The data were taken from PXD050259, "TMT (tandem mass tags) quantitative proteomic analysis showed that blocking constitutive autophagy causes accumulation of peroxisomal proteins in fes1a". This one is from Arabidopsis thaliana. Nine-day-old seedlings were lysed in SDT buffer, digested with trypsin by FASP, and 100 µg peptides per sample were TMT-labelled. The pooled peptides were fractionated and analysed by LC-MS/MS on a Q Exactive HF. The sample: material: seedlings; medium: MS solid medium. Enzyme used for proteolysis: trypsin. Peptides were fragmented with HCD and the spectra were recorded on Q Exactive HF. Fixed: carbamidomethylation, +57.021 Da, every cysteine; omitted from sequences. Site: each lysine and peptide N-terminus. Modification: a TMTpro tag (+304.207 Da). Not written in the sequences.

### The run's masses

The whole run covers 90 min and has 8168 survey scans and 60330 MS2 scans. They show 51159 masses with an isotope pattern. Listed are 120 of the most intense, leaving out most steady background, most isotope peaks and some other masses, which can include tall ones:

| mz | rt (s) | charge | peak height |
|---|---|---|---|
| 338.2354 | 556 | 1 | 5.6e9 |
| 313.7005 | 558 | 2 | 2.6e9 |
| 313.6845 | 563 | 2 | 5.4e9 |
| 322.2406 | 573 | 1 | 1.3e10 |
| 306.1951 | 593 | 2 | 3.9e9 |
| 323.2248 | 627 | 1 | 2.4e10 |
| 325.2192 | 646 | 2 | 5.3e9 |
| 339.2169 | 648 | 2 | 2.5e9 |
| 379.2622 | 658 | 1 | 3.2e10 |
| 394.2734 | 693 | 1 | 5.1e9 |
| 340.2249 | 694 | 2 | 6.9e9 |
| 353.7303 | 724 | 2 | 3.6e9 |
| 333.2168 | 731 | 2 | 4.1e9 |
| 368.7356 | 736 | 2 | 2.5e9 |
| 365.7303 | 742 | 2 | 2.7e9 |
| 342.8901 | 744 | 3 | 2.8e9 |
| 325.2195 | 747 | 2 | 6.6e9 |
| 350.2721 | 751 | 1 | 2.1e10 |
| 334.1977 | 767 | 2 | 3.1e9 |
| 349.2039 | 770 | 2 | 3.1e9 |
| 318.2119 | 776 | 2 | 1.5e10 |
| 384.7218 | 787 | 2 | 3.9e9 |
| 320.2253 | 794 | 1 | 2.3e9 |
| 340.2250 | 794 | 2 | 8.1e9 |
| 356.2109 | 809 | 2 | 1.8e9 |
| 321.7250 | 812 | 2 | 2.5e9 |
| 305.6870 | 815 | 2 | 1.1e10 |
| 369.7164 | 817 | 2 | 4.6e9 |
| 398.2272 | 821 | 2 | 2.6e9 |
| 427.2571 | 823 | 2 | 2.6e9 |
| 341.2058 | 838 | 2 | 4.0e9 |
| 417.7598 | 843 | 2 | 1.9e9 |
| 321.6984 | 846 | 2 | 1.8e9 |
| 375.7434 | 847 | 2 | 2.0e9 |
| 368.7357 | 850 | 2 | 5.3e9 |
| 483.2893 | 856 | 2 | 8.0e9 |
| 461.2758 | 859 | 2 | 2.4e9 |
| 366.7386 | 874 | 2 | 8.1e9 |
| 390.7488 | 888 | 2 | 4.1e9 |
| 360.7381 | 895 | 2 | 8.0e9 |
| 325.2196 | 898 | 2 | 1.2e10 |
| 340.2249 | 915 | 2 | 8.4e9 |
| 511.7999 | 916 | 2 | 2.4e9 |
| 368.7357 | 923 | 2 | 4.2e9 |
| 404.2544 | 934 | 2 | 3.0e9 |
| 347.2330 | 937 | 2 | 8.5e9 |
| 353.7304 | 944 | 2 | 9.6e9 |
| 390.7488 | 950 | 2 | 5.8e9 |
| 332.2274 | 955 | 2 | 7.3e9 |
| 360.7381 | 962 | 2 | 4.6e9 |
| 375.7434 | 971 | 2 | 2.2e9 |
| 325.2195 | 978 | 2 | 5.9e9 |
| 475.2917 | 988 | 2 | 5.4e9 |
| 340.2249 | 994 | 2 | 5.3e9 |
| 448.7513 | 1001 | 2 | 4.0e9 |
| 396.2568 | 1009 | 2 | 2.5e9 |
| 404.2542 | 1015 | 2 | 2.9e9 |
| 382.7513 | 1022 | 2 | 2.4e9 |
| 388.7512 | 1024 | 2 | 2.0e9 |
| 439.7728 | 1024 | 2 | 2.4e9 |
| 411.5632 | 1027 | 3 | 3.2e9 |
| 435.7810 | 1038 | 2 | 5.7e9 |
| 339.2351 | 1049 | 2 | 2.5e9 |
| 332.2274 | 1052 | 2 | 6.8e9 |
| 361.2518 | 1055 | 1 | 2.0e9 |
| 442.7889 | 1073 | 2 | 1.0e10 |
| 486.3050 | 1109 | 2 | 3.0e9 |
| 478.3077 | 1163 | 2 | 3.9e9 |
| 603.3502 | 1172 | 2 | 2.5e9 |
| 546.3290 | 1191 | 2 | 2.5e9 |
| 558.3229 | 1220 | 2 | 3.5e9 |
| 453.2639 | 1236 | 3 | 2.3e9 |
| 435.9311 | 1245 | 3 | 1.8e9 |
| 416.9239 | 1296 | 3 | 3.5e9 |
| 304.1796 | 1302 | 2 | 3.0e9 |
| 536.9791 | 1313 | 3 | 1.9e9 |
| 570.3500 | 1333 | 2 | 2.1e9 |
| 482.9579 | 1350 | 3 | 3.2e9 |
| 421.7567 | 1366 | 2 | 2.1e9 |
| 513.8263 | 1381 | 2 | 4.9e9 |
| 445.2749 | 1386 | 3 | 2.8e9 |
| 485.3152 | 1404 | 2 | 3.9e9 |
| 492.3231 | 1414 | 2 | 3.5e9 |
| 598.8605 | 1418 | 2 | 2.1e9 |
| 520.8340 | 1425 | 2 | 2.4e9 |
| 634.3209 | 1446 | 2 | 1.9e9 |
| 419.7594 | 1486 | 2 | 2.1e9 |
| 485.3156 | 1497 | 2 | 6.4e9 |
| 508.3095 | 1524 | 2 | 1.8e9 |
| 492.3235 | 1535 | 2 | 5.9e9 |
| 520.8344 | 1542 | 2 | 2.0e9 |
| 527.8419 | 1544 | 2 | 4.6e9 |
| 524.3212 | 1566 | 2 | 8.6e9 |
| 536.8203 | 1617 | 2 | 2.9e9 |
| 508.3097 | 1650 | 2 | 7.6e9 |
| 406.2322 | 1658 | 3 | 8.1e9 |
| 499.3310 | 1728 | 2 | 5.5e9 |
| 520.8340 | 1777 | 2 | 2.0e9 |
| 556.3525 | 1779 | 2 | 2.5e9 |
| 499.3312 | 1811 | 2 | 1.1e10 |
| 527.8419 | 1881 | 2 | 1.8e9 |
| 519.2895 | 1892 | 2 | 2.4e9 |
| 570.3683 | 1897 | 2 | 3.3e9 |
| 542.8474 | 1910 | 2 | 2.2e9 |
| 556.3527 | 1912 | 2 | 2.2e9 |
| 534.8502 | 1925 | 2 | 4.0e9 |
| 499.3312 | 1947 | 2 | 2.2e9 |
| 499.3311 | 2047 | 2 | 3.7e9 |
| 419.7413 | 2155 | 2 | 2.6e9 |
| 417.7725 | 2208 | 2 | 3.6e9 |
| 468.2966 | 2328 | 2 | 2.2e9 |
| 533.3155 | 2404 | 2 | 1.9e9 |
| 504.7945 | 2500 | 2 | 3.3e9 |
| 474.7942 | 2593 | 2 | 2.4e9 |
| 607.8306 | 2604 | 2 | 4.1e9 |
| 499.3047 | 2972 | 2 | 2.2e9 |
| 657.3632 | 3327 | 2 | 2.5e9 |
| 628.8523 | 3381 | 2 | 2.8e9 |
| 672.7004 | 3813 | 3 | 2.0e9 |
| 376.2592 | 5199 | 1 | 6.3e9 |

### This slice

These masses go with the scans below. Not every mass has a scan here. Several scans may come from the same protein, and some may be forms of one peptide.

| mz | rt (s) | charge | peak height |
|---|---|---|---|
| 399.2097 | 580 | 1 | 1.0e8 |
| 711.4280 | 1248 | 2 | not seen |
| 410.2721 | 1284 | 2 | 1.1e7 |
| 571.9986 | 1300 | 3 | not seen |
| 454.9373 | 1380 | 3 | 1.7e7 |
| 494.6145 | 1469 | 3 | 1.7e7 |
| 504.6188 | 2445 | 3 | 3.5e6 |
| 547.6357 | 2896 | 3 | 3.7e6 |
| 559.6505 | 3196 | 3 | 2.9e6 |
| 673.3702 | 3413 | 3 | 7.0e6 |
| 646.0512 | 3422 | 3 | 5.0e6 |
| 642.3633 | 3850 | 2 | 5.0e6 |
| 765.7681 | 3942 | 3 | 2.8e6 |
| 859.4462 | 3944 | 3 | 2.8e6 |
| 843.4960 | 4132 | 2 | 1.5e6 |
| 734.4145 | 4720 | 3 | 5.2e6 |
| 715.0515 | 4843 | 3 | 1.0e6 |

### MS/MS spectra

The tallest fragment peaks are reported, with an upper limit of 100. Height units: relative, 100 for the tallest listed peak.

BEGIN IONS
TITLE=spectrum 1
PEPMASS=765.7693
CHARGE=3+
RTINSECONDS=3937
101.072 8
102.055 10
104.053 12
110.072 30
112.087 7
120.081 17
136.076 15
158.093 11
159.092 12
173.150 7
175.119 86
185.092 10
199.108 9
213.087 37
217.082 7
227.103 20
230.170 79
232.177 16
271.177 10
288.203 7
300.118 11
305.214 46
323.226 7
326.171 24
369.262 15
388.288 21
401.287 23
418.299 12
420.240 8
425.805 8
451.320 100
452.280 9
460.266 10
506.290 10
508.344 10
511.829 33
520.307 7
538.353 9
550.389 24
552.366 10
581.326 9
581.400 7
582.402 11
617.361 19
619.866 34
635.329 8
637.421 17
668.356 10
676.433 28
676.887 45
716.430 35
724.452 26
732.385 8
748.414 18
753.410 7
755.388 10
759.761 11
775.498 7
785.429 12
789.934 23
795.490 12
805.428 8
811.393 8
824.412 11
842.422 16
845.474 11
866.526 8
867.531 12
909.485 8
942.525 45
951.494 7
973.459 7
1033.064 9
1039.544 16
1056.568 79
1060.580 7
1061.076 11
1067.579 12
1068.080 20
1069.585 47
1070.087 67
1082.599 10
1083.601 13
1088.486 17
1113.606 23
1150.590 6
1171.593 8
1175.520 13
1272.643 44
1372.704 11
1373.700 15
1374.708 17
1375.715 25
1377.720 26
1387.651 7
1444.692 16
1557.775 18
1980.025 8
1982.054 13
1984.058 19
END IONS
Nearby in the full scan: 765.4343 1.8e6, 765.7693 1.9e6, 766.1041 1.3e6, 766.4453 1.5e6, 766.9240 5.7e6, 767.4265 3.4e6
Fragment annotation:
y1 175.12
y9 1056.57
whole tag 305.21
y8 942.53
b7 2+ 676.89
y11 1272.64
y6 716.43
b6 2+ 619.87
b4 2+ 511.83
int(PEV) 326.17
y3 401.29
b9 2+ 789.93
y5 617.36
y14 1557.78
y13 1444.69
y9-NH3 1039.54
b1 2+ 369.26
y1-NH3 158.09
precursor-NH3 3+ 759.76
y7 845.47
y2-NH3 271.18
imm. E 102.06
b2 2+ 425.81
y10 1171.59
imm. R-NH3 112.09
y2 288.20
Top candidate: KLGDTDNPEVSELLR with an M+1 precursor
Est. probability: 99%
From: Conserved oligomeric Golgi complex subunit 6 (COG6, Q6NMI3)

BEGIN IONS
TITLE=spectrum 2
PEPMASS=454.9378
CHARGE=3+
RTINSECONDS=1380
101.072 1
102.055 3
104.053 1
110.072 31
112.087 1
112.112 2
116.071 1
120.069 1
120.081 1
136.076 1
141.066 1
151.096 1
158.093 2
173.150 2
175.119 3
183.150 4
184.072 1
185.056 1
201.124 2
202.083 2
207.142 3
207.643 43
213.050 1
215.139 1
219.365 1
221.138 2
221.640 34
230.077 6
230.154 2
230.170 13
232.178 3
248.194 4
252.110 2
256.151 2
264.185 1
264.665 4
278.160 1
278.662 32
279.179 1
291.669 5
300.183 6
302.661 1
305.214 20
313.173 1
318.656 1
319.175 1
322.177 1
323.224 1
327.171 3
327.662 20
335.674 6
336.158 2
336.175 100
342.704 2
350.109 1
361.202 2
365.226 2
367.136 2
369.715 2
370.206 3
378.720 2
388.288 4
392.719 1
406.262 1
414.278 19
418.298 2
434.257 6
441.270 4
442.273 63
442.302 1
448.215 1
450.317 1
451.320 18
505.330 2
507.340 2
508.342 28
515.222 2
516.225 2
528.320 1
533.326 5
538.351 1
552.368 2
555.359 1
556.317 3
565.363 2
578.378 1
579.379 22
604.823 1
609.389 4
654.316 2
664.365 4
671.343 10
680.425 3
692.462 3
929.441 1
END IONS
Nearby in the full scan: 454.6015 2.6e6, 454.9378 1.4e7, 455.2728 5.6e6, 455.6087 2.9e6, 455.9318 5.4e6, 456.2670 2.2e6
Fragment annotation:
b3 2+ 336.18
b1 442.27
b1 2+ 221.64
b2 2+ 278.66
imm. H 110.07
y2 508.34
y3 579.38
whole tag 305.21
b3-NH3 2+ 327.66
a1 414.28
y1 451.32
b3 671.34
int(ND) 230.08
b2 556.32
b3-H2O 2+ 327.17
y4 692.46
b3-NH3 654.32
int(ND-CO) 202.08
b4 2+ 392.72
a2 528.32
Top candidate: HNDLAGK
Est. probability: 99%
From: Hydroxymethylglutaryl-CoA synthase (HMGS, P54873)

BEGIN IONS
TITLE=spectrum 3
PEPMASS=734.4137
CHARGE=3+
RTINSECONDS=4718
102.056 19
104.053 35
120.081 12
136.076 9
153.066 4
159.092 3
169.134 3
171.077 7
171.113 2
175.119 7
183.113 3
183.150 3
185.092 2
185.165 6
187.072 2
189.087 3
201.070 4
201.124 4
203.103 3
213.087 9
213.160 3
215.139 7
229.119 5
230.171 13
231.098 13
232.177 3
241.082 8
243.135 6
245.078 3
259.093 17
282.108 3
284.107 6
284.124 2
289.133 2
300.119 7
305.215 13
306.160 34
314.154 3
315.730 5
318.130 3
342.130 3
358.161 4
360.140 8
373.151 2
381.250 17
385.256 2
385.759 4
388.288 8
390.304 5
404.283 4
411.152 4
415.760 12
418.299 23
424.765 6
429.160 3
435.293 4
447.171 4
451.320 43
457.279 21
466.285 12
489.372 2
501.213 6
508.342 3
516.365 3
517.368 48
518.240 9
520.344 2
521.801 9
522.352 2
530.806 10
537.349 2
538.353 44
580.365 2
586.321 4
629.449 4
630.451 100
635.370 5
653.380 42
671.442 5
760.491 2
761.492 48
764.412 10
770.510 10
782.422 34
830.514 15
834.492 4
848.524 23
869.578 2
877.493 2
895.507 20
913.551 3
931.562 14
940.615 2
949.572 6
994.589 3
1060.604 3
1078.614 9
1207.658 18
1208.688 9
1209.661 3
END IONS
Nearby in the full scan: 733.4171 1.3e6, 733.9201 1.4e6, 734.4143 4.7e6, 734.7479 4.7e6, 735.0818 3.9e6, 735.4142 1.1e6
Fragment annotation:
b3 630.45
b2 517.37
b4 761.49
y2 538.35
y1 451.32
y3 653.38
imm. M 104.05
y4 782.42
b5 848.52
b1 418.30
y5 895.51
imm. E 102.06
b8 1207.66
int(EE) 259.09
b5-H2O 830.51
b6-H2O 931.56
whole tag 305.22
int(TE) 231.10
y4-H2O 764.41
b7 1078.61
int(TE-H2O) 213.09
int(EE-H2O) 241.08
int(TEE) 360.14
int(LE-CO) 215.14
int(STE-H2O) 300.12
int(ST-H2O) 171.08
b6 949.57
int(LE) 243.14
int(VL-CO) 185.17
int(EV) 229.12
a1 390.30
y3-H2O 635.37
int(EV-CO) 201.12
int(EEV) 358.16
int(STEE) 447.17
int(VL) 213.16
b7-H2O 1060.60
int(TE-CO) 203.10
int(ST) 189.09
int(STE) 318.13
int(TEE-H2O) 342.13
int(ED) 245.08
y5-H2O 877.49
y2-H2O 520.34
a2 489.37
Top candidate: LVLMSTEEVLEDSK
Est. probability: 99%
From: Ubiquitin-like domain-containing protein (C24_LOCUS25902, A0A5S9YEY4)

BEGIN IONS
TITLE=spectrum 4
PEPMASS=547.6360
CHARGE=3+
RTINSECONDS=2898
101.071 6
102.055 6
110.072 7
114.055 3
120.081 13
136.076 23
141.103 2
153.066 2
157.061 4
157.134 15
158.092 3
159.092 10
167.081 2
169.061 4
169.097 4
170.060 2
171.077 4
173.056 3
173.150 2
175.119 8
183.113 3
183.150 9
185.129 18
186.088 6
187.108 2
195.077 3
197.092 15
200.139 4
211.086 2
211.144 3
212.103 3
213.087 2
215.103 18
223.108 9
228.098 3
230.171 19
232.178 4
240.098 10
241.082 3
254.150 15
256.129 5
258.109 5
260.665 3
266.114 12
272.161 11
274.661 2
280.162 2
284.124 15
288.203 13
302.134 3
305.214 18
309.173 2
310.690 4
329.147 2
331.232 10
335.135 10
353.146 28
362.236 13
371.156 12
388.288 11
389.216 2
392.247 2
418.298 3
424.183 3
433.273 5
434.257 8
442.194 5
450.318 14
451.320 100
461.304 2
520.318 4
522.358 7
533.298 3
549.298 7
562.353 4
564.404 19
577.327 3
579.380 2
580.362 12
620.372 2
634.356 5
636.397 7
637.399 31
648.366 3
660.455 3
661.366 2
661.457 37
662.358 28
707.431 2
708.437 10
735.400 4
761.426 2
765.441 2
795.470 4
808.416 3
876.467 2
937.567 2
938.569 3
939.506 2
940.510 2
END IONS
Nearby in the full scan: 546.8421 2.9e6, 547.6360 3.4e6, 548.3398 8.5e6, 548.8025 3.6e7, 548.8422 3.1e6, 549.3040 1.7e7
Fragment annotation:
y1 451.32
b3 662.36
whole tag 305.21
b1 362.24
y2 580.36
imm. W 159.09
imm. E 102.06
imm. Q 101.07
a2 520.32
y2-H2O 562.35
b4 761.43
y4 765.44
int(NVD) 329.15
Top candidate: GWNVDGQEK
Est. probability: 98%
From: Dihomomethionine N-hydroxylase (CYP79F1, Q949U1)

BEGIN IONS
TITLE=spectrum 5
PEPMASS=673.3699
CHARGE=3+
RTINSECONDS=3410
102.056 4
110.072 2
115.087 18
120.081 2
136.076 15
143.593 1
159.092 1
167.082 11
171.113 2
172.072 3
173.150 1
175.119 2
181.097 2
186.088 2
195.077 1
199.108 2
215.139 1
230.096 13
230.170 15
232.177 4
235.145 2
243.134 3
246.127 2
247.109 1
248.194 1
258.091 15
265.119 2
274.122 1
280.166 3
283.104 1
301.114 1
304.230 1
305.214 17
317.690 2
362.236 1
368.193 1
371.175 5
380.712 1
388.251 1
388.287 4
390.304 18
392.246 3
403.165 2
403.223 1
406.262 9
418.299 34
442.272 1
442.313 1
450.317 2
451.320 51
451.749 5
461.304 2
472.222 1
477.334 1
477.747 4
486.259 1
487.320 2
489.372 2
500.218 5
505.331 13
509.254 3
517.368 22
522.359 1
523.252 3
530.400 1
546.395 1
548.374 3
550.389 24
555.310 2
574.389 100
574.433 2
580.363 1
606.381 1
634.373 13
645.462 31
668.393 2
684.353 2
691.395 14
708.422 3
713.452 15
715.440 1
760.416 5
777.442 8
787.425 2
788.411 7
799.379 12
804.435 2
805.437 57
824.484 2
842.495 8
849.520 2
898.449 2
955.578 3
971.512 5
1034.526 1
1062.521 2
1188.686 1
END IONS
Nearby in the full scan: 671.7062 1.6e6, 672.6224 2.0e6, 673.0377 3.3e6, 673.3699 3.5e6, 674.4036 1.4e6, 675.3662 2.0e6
Fragment annotation:
b5 805.44
y1 451.32
y2 550.39
whole tag 305.21
imm. Y 136.08
y3 713.45
b4 691.40
b3 634.37
b2 505.33
b1 406.26
a5 777.44
y4 842.50
b5-NH3 788.41
int(PCL) 371.18
int(PCLE) 500.22
imm. E 102.06
y5 955.58
b5-H2O 787.43
y4-H2O 824.48
b7 1062.52
b2-H2O 487.32
int(CLE) 403.17
int(EGN-H2O) 283.10
a7 1034.53
int(EGN) 301.11
a2 477.33
a3 606.38
Top candidate: TVEGNPCLEYVK with an M+1 precursor
Est. probability: 99%
From: Tyrosine--tRNA ligase 2, cytoplasmic (At1g28350, F4HWL4)

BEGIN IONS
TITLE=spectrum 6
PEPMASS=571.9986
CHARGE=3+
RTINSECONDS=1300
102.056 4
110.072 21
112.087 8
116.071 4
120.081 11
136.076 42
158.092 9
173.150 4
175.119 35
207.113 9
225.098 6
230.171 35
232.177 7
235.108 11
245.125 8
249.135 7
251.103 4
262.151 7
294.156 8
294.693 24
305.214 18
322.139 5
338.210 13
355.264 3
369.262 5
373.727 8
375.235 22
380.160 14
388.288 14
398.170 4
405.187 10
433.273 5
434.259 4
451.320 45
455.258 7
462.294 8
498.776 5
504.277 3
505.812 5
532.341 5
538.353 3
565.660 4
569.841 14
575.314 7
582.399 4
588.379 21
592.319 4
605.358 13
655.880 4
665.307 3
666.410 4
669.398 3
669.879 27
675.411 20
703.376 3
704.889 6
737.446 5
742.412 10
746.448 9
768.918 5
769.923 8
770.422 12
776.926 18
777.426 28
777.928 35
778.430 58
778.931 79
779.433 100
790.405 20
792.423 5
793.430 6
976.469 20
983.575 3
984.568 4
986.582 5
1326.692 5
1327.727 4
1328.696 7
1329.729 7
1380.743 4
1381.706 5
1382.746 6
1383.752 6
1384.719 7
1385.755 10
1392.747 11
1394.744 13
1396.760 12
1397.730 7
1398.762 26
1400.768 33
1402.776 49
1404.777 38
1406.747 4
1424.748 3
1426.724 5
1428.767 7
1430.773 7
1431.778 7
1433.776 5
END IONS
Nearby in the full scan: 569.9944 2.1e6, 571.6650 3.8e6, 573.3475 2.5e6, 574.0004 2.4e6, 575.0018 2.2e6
Fragment annotation:
y1 175.12
b7 2+ 669.88
y3 375.24
y7 790.41
y9 976.47
whole tag 305.21
b5 2+ 569.84
b6 2+ 605.36
y1-NH3 158.09
b3 2+ 462.29
y2-NH3 245.13
imm. R-NH3 112.09
y2 262.15
y5 575.31
b4 2+ 505.81
b1 2+ 369.26
imm. E 102.06
precursor-H2O 3+ 565.66
y6 703.38
y4 504.28
Top candidate: KGESQAEISR with an M+1 precursor
Est. probability: 99%
From: Probable 2-carboxy-D-arabinitol-1-phosphatase (At5g22620, Q9FNJ9)

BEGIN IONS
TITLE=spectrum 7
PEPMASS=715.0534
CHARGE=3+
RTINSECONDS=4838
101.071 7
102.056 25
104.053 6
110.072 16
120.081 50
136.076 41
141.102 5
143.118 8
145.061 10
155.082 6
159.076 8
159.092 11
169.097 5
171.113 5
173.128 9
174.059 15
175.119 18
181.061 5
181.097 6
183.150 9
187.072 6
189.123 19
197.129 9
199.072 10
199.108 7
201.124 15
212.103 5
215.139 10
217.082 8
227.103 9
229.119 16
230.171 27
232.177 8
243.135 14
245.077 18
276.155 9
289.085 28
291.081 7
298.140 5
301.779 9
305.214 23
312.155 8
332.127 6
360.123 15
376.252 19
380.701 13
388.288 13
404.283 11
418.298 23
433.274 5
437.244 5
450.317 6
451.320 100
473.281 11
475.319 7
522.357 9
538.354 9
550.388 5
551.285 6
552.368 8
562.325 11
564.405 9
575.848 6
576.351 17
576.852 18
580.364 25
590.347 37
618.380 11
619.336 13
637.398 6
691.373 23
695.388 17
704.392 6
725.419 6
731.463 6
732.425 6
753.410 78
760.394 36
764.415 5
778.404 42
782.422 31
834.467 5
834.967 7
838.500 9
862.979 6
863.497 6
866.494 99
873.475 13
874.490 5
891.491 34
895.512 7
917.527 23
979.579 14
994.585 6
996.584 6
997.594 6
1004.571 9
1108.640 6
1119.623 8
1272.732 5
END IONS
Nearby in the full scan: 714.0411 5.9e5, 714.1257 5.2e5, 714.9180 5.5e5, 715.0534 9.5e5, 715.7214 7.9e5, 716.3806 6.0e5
Fragment annotation:
y1 451.32
b4 778.40
b4-H2O 760.39
b5 891.49
y4 782.42
imm. E 102.06
y2 580.36
whole tag 305.21
b3 691.37
b1 376.25
y3 695.39
b5-H2O 873.48
imm. W 159.09
b2 562.33
b6 1004.57
y5 895.51
a5 863.50
y4-H2O 764.42
Top candidate: AWESLLDELSDEK
Est. probability: 99%
From: Probable 2-carboxy-D-arabinitol-1-phosphatase (At5g22620, Q9FNJ9)

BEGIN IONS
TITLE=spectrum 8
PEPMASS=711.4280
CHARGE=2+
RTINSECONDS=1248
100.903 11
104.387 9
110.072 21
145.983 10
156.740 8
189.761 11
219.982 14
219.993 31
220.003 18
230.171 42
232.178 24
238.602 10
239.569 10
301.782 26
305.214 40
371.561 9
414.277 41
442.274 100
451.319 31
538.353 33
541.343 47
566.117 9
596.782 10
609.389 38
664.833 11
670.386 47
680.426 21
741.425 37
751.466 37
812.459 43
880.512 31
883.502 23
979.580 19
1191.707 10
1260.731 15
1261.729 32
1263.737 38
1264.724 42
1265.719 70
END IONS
Fragment annotation:
b1 442.27
b2 541.34
b3 670.39
b5 812.46
a1 414.28
whole tag 305.21
y3 609.39
y5 751.47
b4 741.43
y2 538.35
y6 880.51
y1 451.32
b6 883.50
imm. H 110.07
y4 680.43
y7 979.58
Top candidate: HVEAAASK with an M+1 precursor
Est. probability: 99%
From: SKP1-like protein 1A (SKP1A, Q39255)

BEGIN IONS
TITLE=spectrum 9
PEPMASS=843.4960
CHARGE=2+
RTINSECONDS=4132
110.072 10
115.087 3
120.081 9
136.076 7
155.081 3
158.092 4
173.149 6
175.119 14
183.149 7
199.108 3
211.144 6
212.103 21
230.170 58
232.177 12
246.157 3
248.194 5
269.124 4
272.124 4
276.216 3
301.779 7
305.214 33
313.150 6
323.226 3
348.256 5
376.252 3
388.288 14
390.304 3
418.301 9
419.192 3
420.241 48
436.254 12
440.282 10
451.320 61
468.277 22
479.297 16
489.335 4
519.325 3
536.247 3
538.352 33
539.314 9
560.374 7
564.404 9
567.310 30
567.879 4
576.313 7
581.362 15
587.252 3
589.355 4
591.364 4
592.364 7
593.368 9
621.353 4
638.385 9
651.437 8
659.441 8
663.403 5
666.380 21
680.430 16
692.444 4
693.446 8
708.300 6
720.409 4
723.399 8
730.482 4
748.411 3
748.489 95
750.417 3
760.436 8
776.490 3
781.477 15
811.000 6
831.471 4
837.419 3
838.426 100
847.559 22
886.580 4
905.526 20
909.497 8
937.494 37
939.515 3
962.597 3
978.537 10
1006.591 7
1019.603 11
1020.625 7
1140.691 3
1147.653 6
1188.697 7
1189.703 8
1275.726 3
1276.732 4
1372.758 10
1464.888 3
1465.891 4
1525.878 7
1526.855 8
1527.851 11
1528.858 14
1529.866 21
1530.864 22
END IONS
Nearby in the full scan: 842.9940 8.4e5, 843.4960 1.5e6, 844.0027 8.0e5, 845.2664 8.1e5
Fragment annotation:
y1 451.32
whole tag 305.21
b1 468.28
y5 905.53
b3 680.43
b2 581.36
b4 781.48
a1 440.28
y2 564.40
y3 693.45
imm. Y 136.08
Top candidate: YLVTPDEIK
Est. probability: 90%
From: Dihomomethionine N-hydroxylase (CYP79F1, Q949U1) (or a close relative)
Probable second peptide in the scan: DFVGDVPLSK/2 at m/z 842.99, with y2 538.35, b2 567.31, y3 651.44, b3 666.38, b4 723.40, y4 748.49, b5 838.43, y5 847.56, b6 937.49, y7 1019.60

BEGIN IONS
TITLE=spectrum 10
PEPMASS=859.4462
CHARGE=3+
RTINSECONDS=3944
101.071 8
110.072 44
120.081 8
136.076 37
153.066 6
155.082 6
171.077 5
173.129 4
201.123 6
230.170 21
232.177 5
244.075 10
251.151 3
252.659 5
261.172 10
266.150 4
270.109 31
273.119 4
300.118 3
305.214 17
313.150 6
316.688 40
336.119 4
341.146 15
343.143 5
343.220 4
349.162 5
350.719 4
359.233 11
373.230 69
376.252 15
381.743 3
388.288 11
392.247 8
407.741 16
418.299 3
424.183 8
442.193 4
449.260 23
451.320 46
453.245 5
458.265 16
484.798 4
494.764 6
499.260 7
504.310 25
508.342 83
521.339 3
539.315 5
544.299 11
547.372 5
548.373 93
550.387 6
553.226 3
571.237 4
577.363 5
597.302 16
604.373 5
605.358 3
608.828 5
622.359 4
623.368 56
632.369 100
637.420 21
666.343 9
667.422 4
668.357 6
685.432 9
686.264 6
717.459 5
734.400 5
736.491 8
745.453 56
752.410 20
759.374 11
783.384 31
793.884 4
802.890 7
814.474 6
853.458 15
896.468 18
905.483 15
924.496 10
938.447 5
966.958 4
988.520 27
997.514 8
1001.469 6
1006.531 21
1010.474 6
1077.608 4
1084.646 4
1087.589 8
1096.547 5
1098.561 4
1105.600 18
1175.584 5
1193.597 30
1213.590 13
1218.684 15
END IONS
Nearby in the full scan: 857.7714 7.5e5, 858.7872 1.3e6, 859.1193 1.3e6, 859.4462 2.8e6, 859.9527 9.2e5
Fragment annotation:
y2 548.37
y1 451.32
imm. H 110.07
imm. Y 136.08
b4 783.38
b5 896.47
whole tag 305.21
b8 1213.59
y3 685.43
b1 392.25
imm. F 120.08
imm. Q 101.07
b6 997.51
b3 668.36
b2 539.32
y3 2+ 343.22
b7 1098.56
int(SGQ) 273.12
y3-H2O 667.42
Top candidate: SFEDITTDYESGQLHPK with an M+1 precursor
Est. probability: 98%
From: Tyrosine--tRNA ligase 2, cytoplasmic (At1g28350, F4HWL4)

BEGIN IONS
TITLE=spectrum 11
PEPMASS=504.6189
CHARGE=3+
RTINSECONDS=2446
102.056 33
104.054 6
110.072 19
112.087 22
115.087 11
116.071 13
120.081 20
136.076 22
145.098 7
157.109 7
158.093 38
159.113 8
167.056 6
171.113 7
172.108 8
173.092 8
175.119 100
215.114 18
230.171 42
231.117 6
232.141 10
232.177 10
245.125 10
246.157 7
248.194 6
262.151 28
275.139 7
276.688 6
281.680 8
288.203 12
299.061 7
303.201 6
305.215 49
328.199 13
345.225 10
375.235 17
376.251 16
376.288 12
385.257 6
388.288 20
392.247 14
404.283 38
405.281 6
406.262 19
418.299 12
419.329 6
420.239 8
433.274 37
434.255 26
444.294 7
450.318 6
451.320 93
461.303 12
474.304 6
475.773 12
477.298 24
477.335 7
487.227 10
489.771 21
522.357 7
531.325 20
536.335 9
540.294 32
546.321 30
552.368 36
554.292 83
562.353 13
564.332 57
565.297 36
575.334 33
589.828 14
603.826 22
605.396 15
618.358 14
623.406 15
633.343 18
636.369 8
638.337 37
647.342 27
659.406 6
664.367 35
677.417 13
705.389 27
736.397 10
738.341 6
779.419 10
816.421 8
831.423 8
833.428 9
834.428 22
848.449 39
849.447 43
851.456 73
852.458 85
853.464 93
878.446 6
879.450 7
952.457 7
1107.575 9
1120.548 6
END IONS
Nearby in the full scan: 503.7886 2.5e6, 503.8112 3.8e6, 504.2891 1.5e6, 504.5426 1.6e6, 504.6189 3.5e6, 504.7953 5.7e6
Fragment annotation:
y1 175.12
b3 564.33
whole tag 305.22
y1-NH3 158.09
imm. E 102.06
b3-H2O 546.32
y2 262.15
y7 705.39
b2 477.30
y8 834.43
imm. R-NH3 112.09
y5 531.33
b1 406.26
y3 375.24
y6 618.36
b4 677.42
y2-NH3 245.13
a3 536.34
y8-H2O 816.42
y1-H2O 157.11
b4-H2O 659.41
y4 474.30
Top candidate: TASIESSGVISR with an M+1 precursor
Est. probability: 99%
From: Probable 2-carboxy-D-arabinitol-1-phosphatase (At5g22620, Q9FNJ9)

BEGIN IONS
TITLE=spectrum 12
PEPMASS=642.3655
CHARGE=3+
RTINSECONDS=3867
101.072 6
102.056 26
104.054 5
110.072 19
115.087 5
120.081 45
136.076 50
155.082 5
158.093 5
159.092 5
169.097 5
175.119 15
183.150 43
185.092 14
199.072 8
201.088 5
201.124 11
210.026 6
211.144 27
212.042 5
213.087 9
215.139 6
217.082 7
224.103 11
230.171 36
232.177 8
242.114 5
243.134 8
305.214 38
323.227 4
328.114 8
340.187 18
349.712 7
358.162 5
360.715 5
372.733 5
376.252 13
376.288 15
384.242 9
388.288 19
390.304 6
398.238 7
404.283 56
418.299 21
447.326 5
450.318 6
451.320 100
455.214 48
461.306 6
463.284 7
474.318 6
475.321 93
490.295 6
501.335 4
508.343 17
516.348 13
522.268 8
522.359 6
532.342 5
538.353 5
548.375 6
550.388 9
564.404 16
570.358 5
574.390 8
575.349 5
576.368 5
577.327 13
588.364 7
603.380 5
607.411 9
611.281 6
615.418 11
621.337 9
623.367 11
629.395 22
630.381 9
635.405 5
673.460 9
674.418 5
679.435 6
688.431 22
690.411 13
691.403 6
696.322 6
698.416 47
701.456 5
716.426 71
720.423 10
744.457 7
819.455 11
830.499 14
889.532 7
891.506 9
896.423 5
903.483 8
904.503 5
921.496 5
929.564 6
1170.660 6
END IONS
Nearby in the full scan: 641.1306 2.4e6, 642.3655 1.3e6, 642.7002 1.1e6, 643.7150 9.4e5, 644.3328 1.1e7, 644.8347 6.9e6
Fragment annotation:
y1 451.32
whole tag 305.21
y2 564.40
b3 577.33
b1 376.25
b4 690.41
y5 891.51
b7-H2O 903.48
b2 490.30
y3 679.44
b7 921.50
Top candidate: ANSLSGSLPDDLK
Est. probability: 90%
From: ATP:AMP phosphotransferase (AT9943_LOCUS22941, A0A7G2FIH1)

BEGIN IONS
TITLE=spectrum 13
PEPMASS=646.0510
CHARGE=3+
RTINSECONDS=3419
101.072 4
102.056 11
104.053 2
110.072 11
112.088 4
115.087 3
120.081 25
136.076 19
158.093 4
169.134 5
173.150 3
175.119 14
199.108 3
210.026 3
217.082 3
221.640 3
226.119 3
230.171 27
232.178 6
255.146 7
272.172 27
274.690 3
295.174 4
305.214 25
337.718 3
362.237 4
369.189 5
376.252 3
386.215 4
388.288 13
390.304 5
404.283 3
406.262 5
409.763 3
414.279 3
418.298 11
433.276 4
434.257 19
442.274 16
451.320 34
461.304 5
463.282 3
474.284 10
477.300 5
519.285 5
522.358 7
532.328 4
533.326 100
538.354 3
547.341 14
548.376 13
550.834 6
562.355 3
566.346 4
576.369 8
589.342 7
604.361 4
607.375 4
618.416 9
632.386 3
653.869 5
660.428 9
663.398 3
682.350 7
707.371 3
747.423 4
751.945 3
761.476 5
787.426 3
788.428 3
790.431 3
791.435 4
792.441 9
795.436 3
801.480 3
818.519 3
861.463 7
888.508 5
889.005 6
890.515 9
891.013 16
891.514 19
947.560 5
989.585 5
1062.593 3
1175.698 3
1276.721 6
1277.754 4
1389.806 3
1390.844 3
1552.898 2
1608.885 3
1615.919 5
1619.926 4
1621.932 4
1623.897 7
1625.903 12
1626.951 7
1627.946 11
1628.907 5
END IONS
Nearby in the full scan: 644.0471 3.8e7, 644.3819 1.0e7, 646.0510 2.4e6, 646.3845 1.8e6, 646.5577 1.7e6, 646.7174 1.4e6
Fragment annotation:
y2 272.17
whole tag 305.21
b1 434.26
y1 175.12
b2 547.34
imm. E 102.06
y5 2+ 474.28
b3 660.43
y2-NH3 255.15
y8 1276.72
b4 761.48
y5 947.56
a1 406.26
y3-NH3 369.19
b6 989.59
y1-NH3 158.09
imm. R-NH3 112.09
y3 386.22
y4 2+ 409.76
y6 1062.59
y9 1389.81
y4 818.52
y10 2+ 751.95
Top candidate: ELLTLDEKNPR
Est. probability: 99%
From: Small ribosomal subunit protein uS4y (RPS9C, Q9FLF0)

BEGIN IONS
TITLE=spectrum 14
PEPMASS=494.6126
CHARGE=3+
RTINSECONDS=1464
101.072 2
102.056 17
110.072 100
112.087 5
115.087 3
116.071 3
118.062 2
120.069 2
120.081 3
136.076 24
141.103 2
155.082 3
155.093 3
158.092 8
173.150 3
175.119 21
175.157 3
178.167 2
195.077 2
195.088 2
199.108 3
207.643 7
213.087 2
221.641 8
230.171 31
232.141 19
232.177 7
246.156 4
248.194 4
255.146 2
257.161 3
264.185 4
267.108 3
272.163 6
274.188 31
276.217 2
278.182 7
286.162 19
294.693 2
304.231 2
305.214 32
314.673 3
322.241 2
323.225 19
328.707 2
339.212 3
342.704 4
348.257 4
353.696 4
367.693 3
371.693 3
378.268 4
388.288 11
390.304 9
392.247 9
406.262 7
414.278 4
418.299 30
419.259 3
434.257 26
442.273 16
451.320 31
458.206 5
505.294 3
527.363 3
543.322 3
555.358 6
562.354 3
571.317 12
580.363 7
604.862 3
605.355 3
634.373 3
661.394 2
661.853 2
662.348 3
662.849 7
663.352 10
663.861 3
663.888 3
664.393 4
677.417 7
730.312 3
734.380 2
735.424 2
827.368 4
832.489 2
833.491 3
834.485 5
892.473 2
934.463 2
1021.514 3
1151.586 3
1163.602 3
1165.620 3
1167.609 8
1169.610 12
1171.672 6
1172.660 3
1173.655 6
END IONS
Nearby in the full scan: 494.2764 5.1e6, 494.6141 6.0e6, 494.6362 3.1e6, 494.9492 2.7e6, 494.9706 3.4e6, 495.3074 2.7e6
Fragment annotation:
imm. H 110.07
whole tag 305.21
y1 451.32
imm. Y 136.08
b2 2+ 286.16
imm. E 102.06
b1 442.27
b2 571.32
b1 2+ 221.64
y2 580.36
y3 677.42
a1 414.28
a2 543.32
y2-H2O 562.35
y3 2+ 339.21
b3 2+ 367.69
b3 734.38
Top candidate: HEYAPEK
Est. probability: 85%
Could also be: something else (15%)
From: Hydroxymethylglutaryl-CoA synthase (HMGS, P54873)

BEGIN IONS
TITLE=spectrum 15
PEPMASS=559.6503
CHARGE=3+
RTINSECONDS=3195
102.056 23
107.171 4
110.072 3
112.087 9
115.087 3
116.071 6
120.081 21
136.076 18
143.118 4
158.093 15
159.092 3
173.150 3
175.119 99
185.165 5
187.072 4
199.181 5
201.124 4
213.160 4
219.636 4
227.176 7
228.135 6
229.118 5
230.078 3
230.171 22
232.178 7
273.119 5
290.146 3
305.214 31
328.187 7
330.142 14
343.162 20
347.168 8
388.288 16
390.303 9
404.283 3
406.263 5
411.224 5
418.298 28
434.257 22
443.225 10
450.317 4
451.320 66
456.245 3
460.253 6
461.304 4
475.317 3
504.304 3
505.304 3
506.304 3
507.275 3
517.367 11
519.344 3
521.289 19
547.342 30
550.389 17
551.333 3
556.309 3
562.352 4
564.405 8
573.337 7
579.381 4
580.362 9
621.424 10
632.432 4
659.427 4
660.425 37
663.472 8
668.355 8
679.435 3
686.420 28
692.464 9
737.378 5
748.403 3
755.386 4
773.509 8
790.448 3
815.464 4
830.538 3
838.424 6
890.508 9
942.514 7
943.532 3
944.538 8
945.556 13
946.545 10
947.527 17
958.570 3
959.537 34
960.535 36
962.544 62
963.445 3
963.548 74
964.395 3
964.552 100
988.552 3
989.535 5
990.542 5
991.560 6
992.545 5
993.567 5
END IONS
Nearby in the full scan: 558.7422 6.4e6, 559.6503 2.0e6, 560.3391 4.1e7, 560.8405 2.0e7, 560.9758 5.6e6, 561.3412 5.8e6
Fragment annotation:
y1 451.32
whole tag 305.21
imm. E 102.06
imm. F 120.08
b2 521.29
y3 621.42
y4 692.46
y2 564.41
b3 668.36
b5-H2O 838.42
b4-H2O 737.38
b4 755.39
Top candidate: SEFSTEAGLK
Est. probability: 90%
From: NADH-ubiquinone oxidoreductase chain 2 (ND2, O05000)

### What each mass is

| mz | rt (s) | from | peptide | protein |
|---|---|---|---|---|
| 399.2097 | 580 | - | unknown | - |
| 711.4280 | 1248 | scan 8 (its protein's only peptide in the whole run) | HVEAAASK with an M+1 precursor | SKP1A (rests on one peptide) |
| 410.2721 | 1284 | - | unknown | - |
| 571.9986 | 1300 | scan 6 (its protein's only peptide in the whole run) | KGESQAEISR with an M+1 precursor | At5g22620 (rests on one peptide) |
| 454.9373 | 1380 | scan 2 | HNDLAGK | HMGS |
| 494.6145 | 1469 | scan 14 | HEYAPEK | HMGS |
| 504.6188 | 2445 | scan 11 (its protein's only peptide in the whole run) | TASIESSGVISR with an M+1 precursor | At5g22620 (rests on one peptide) |
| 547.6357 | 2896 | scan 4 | GWNVDGQEK | CYP79F1 |
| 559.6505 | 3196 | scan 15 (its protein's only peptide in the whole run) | SEFSTEAGLK | ND2 (rests on one peptide) |
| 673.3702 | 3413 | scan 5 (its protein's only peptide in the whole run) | TVEGNPCLEYVK with an M+1 precursor | At1g28350 (rests on one peptide) |
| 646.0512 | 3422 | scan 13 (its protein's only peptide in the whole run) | ELLTLDEKNPR | RPS9C (rests on one peptide) |
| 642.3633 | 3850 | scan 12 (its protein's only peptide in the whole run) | ANSLSGSLPDDLK | ATP:AMP phosphotransferase (A0A7G2FIH1) (rests on one peptide) |
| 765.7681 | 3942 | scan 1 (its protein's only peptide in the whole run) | KLGDTDNPEVSELLR with an M+1 precursor | COG6 (rests on one peptide) |
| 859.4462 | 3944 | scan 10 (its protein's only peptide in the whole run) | SFEDITTDYESGQLHPK with an M+1 precursor | At1g28350 (rests on one peptide) |
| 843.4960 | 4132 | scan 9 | YLVTPDEIK | CYP79F1 (or a close relative) |
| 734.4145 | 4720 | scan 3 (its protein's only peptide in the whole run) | LVLMSTEEVLEDSK | Ubiquitin-like domain-containing protein (A0A5S9YEY4) (rests on one peptide) |
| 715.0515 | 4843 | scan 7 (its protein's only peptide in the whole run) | AWESLLDELSDEK | At5g22620 (rests on one peptide) |

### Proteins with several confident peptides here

- Scans 2 and 14: 2 peptides of Hydroxymethylglutaryl-CoA synthase (HMGS, P54873). These scans cover residues 344-350 and 396-402 of its 461 residues.
- Scans 4 and 9: 2 peptides of Dihomomethionine N-hydroxylase (CYP79F1, Q949U1). These scans cover residues 254-262 and 312-320 of its 538 residues. 1 of the peptides could also come from a close relative.
- Scans 5 and 10: 2 peptides of Tyrosine--tRNA ligase 2, cytoplasmic (At1g28350, F4HWL4). These scans cover residues 314-330 and 655-666 of its 748 residues.
- Scans 6, 7 and 11: 3 peptides of Probable 2-carboxy-D-arabinitol-1-phosphatase (At5g22620, Q9FNJ9). These scans cover residues 78-87, 323-334 and 394-406 of its 482 residues.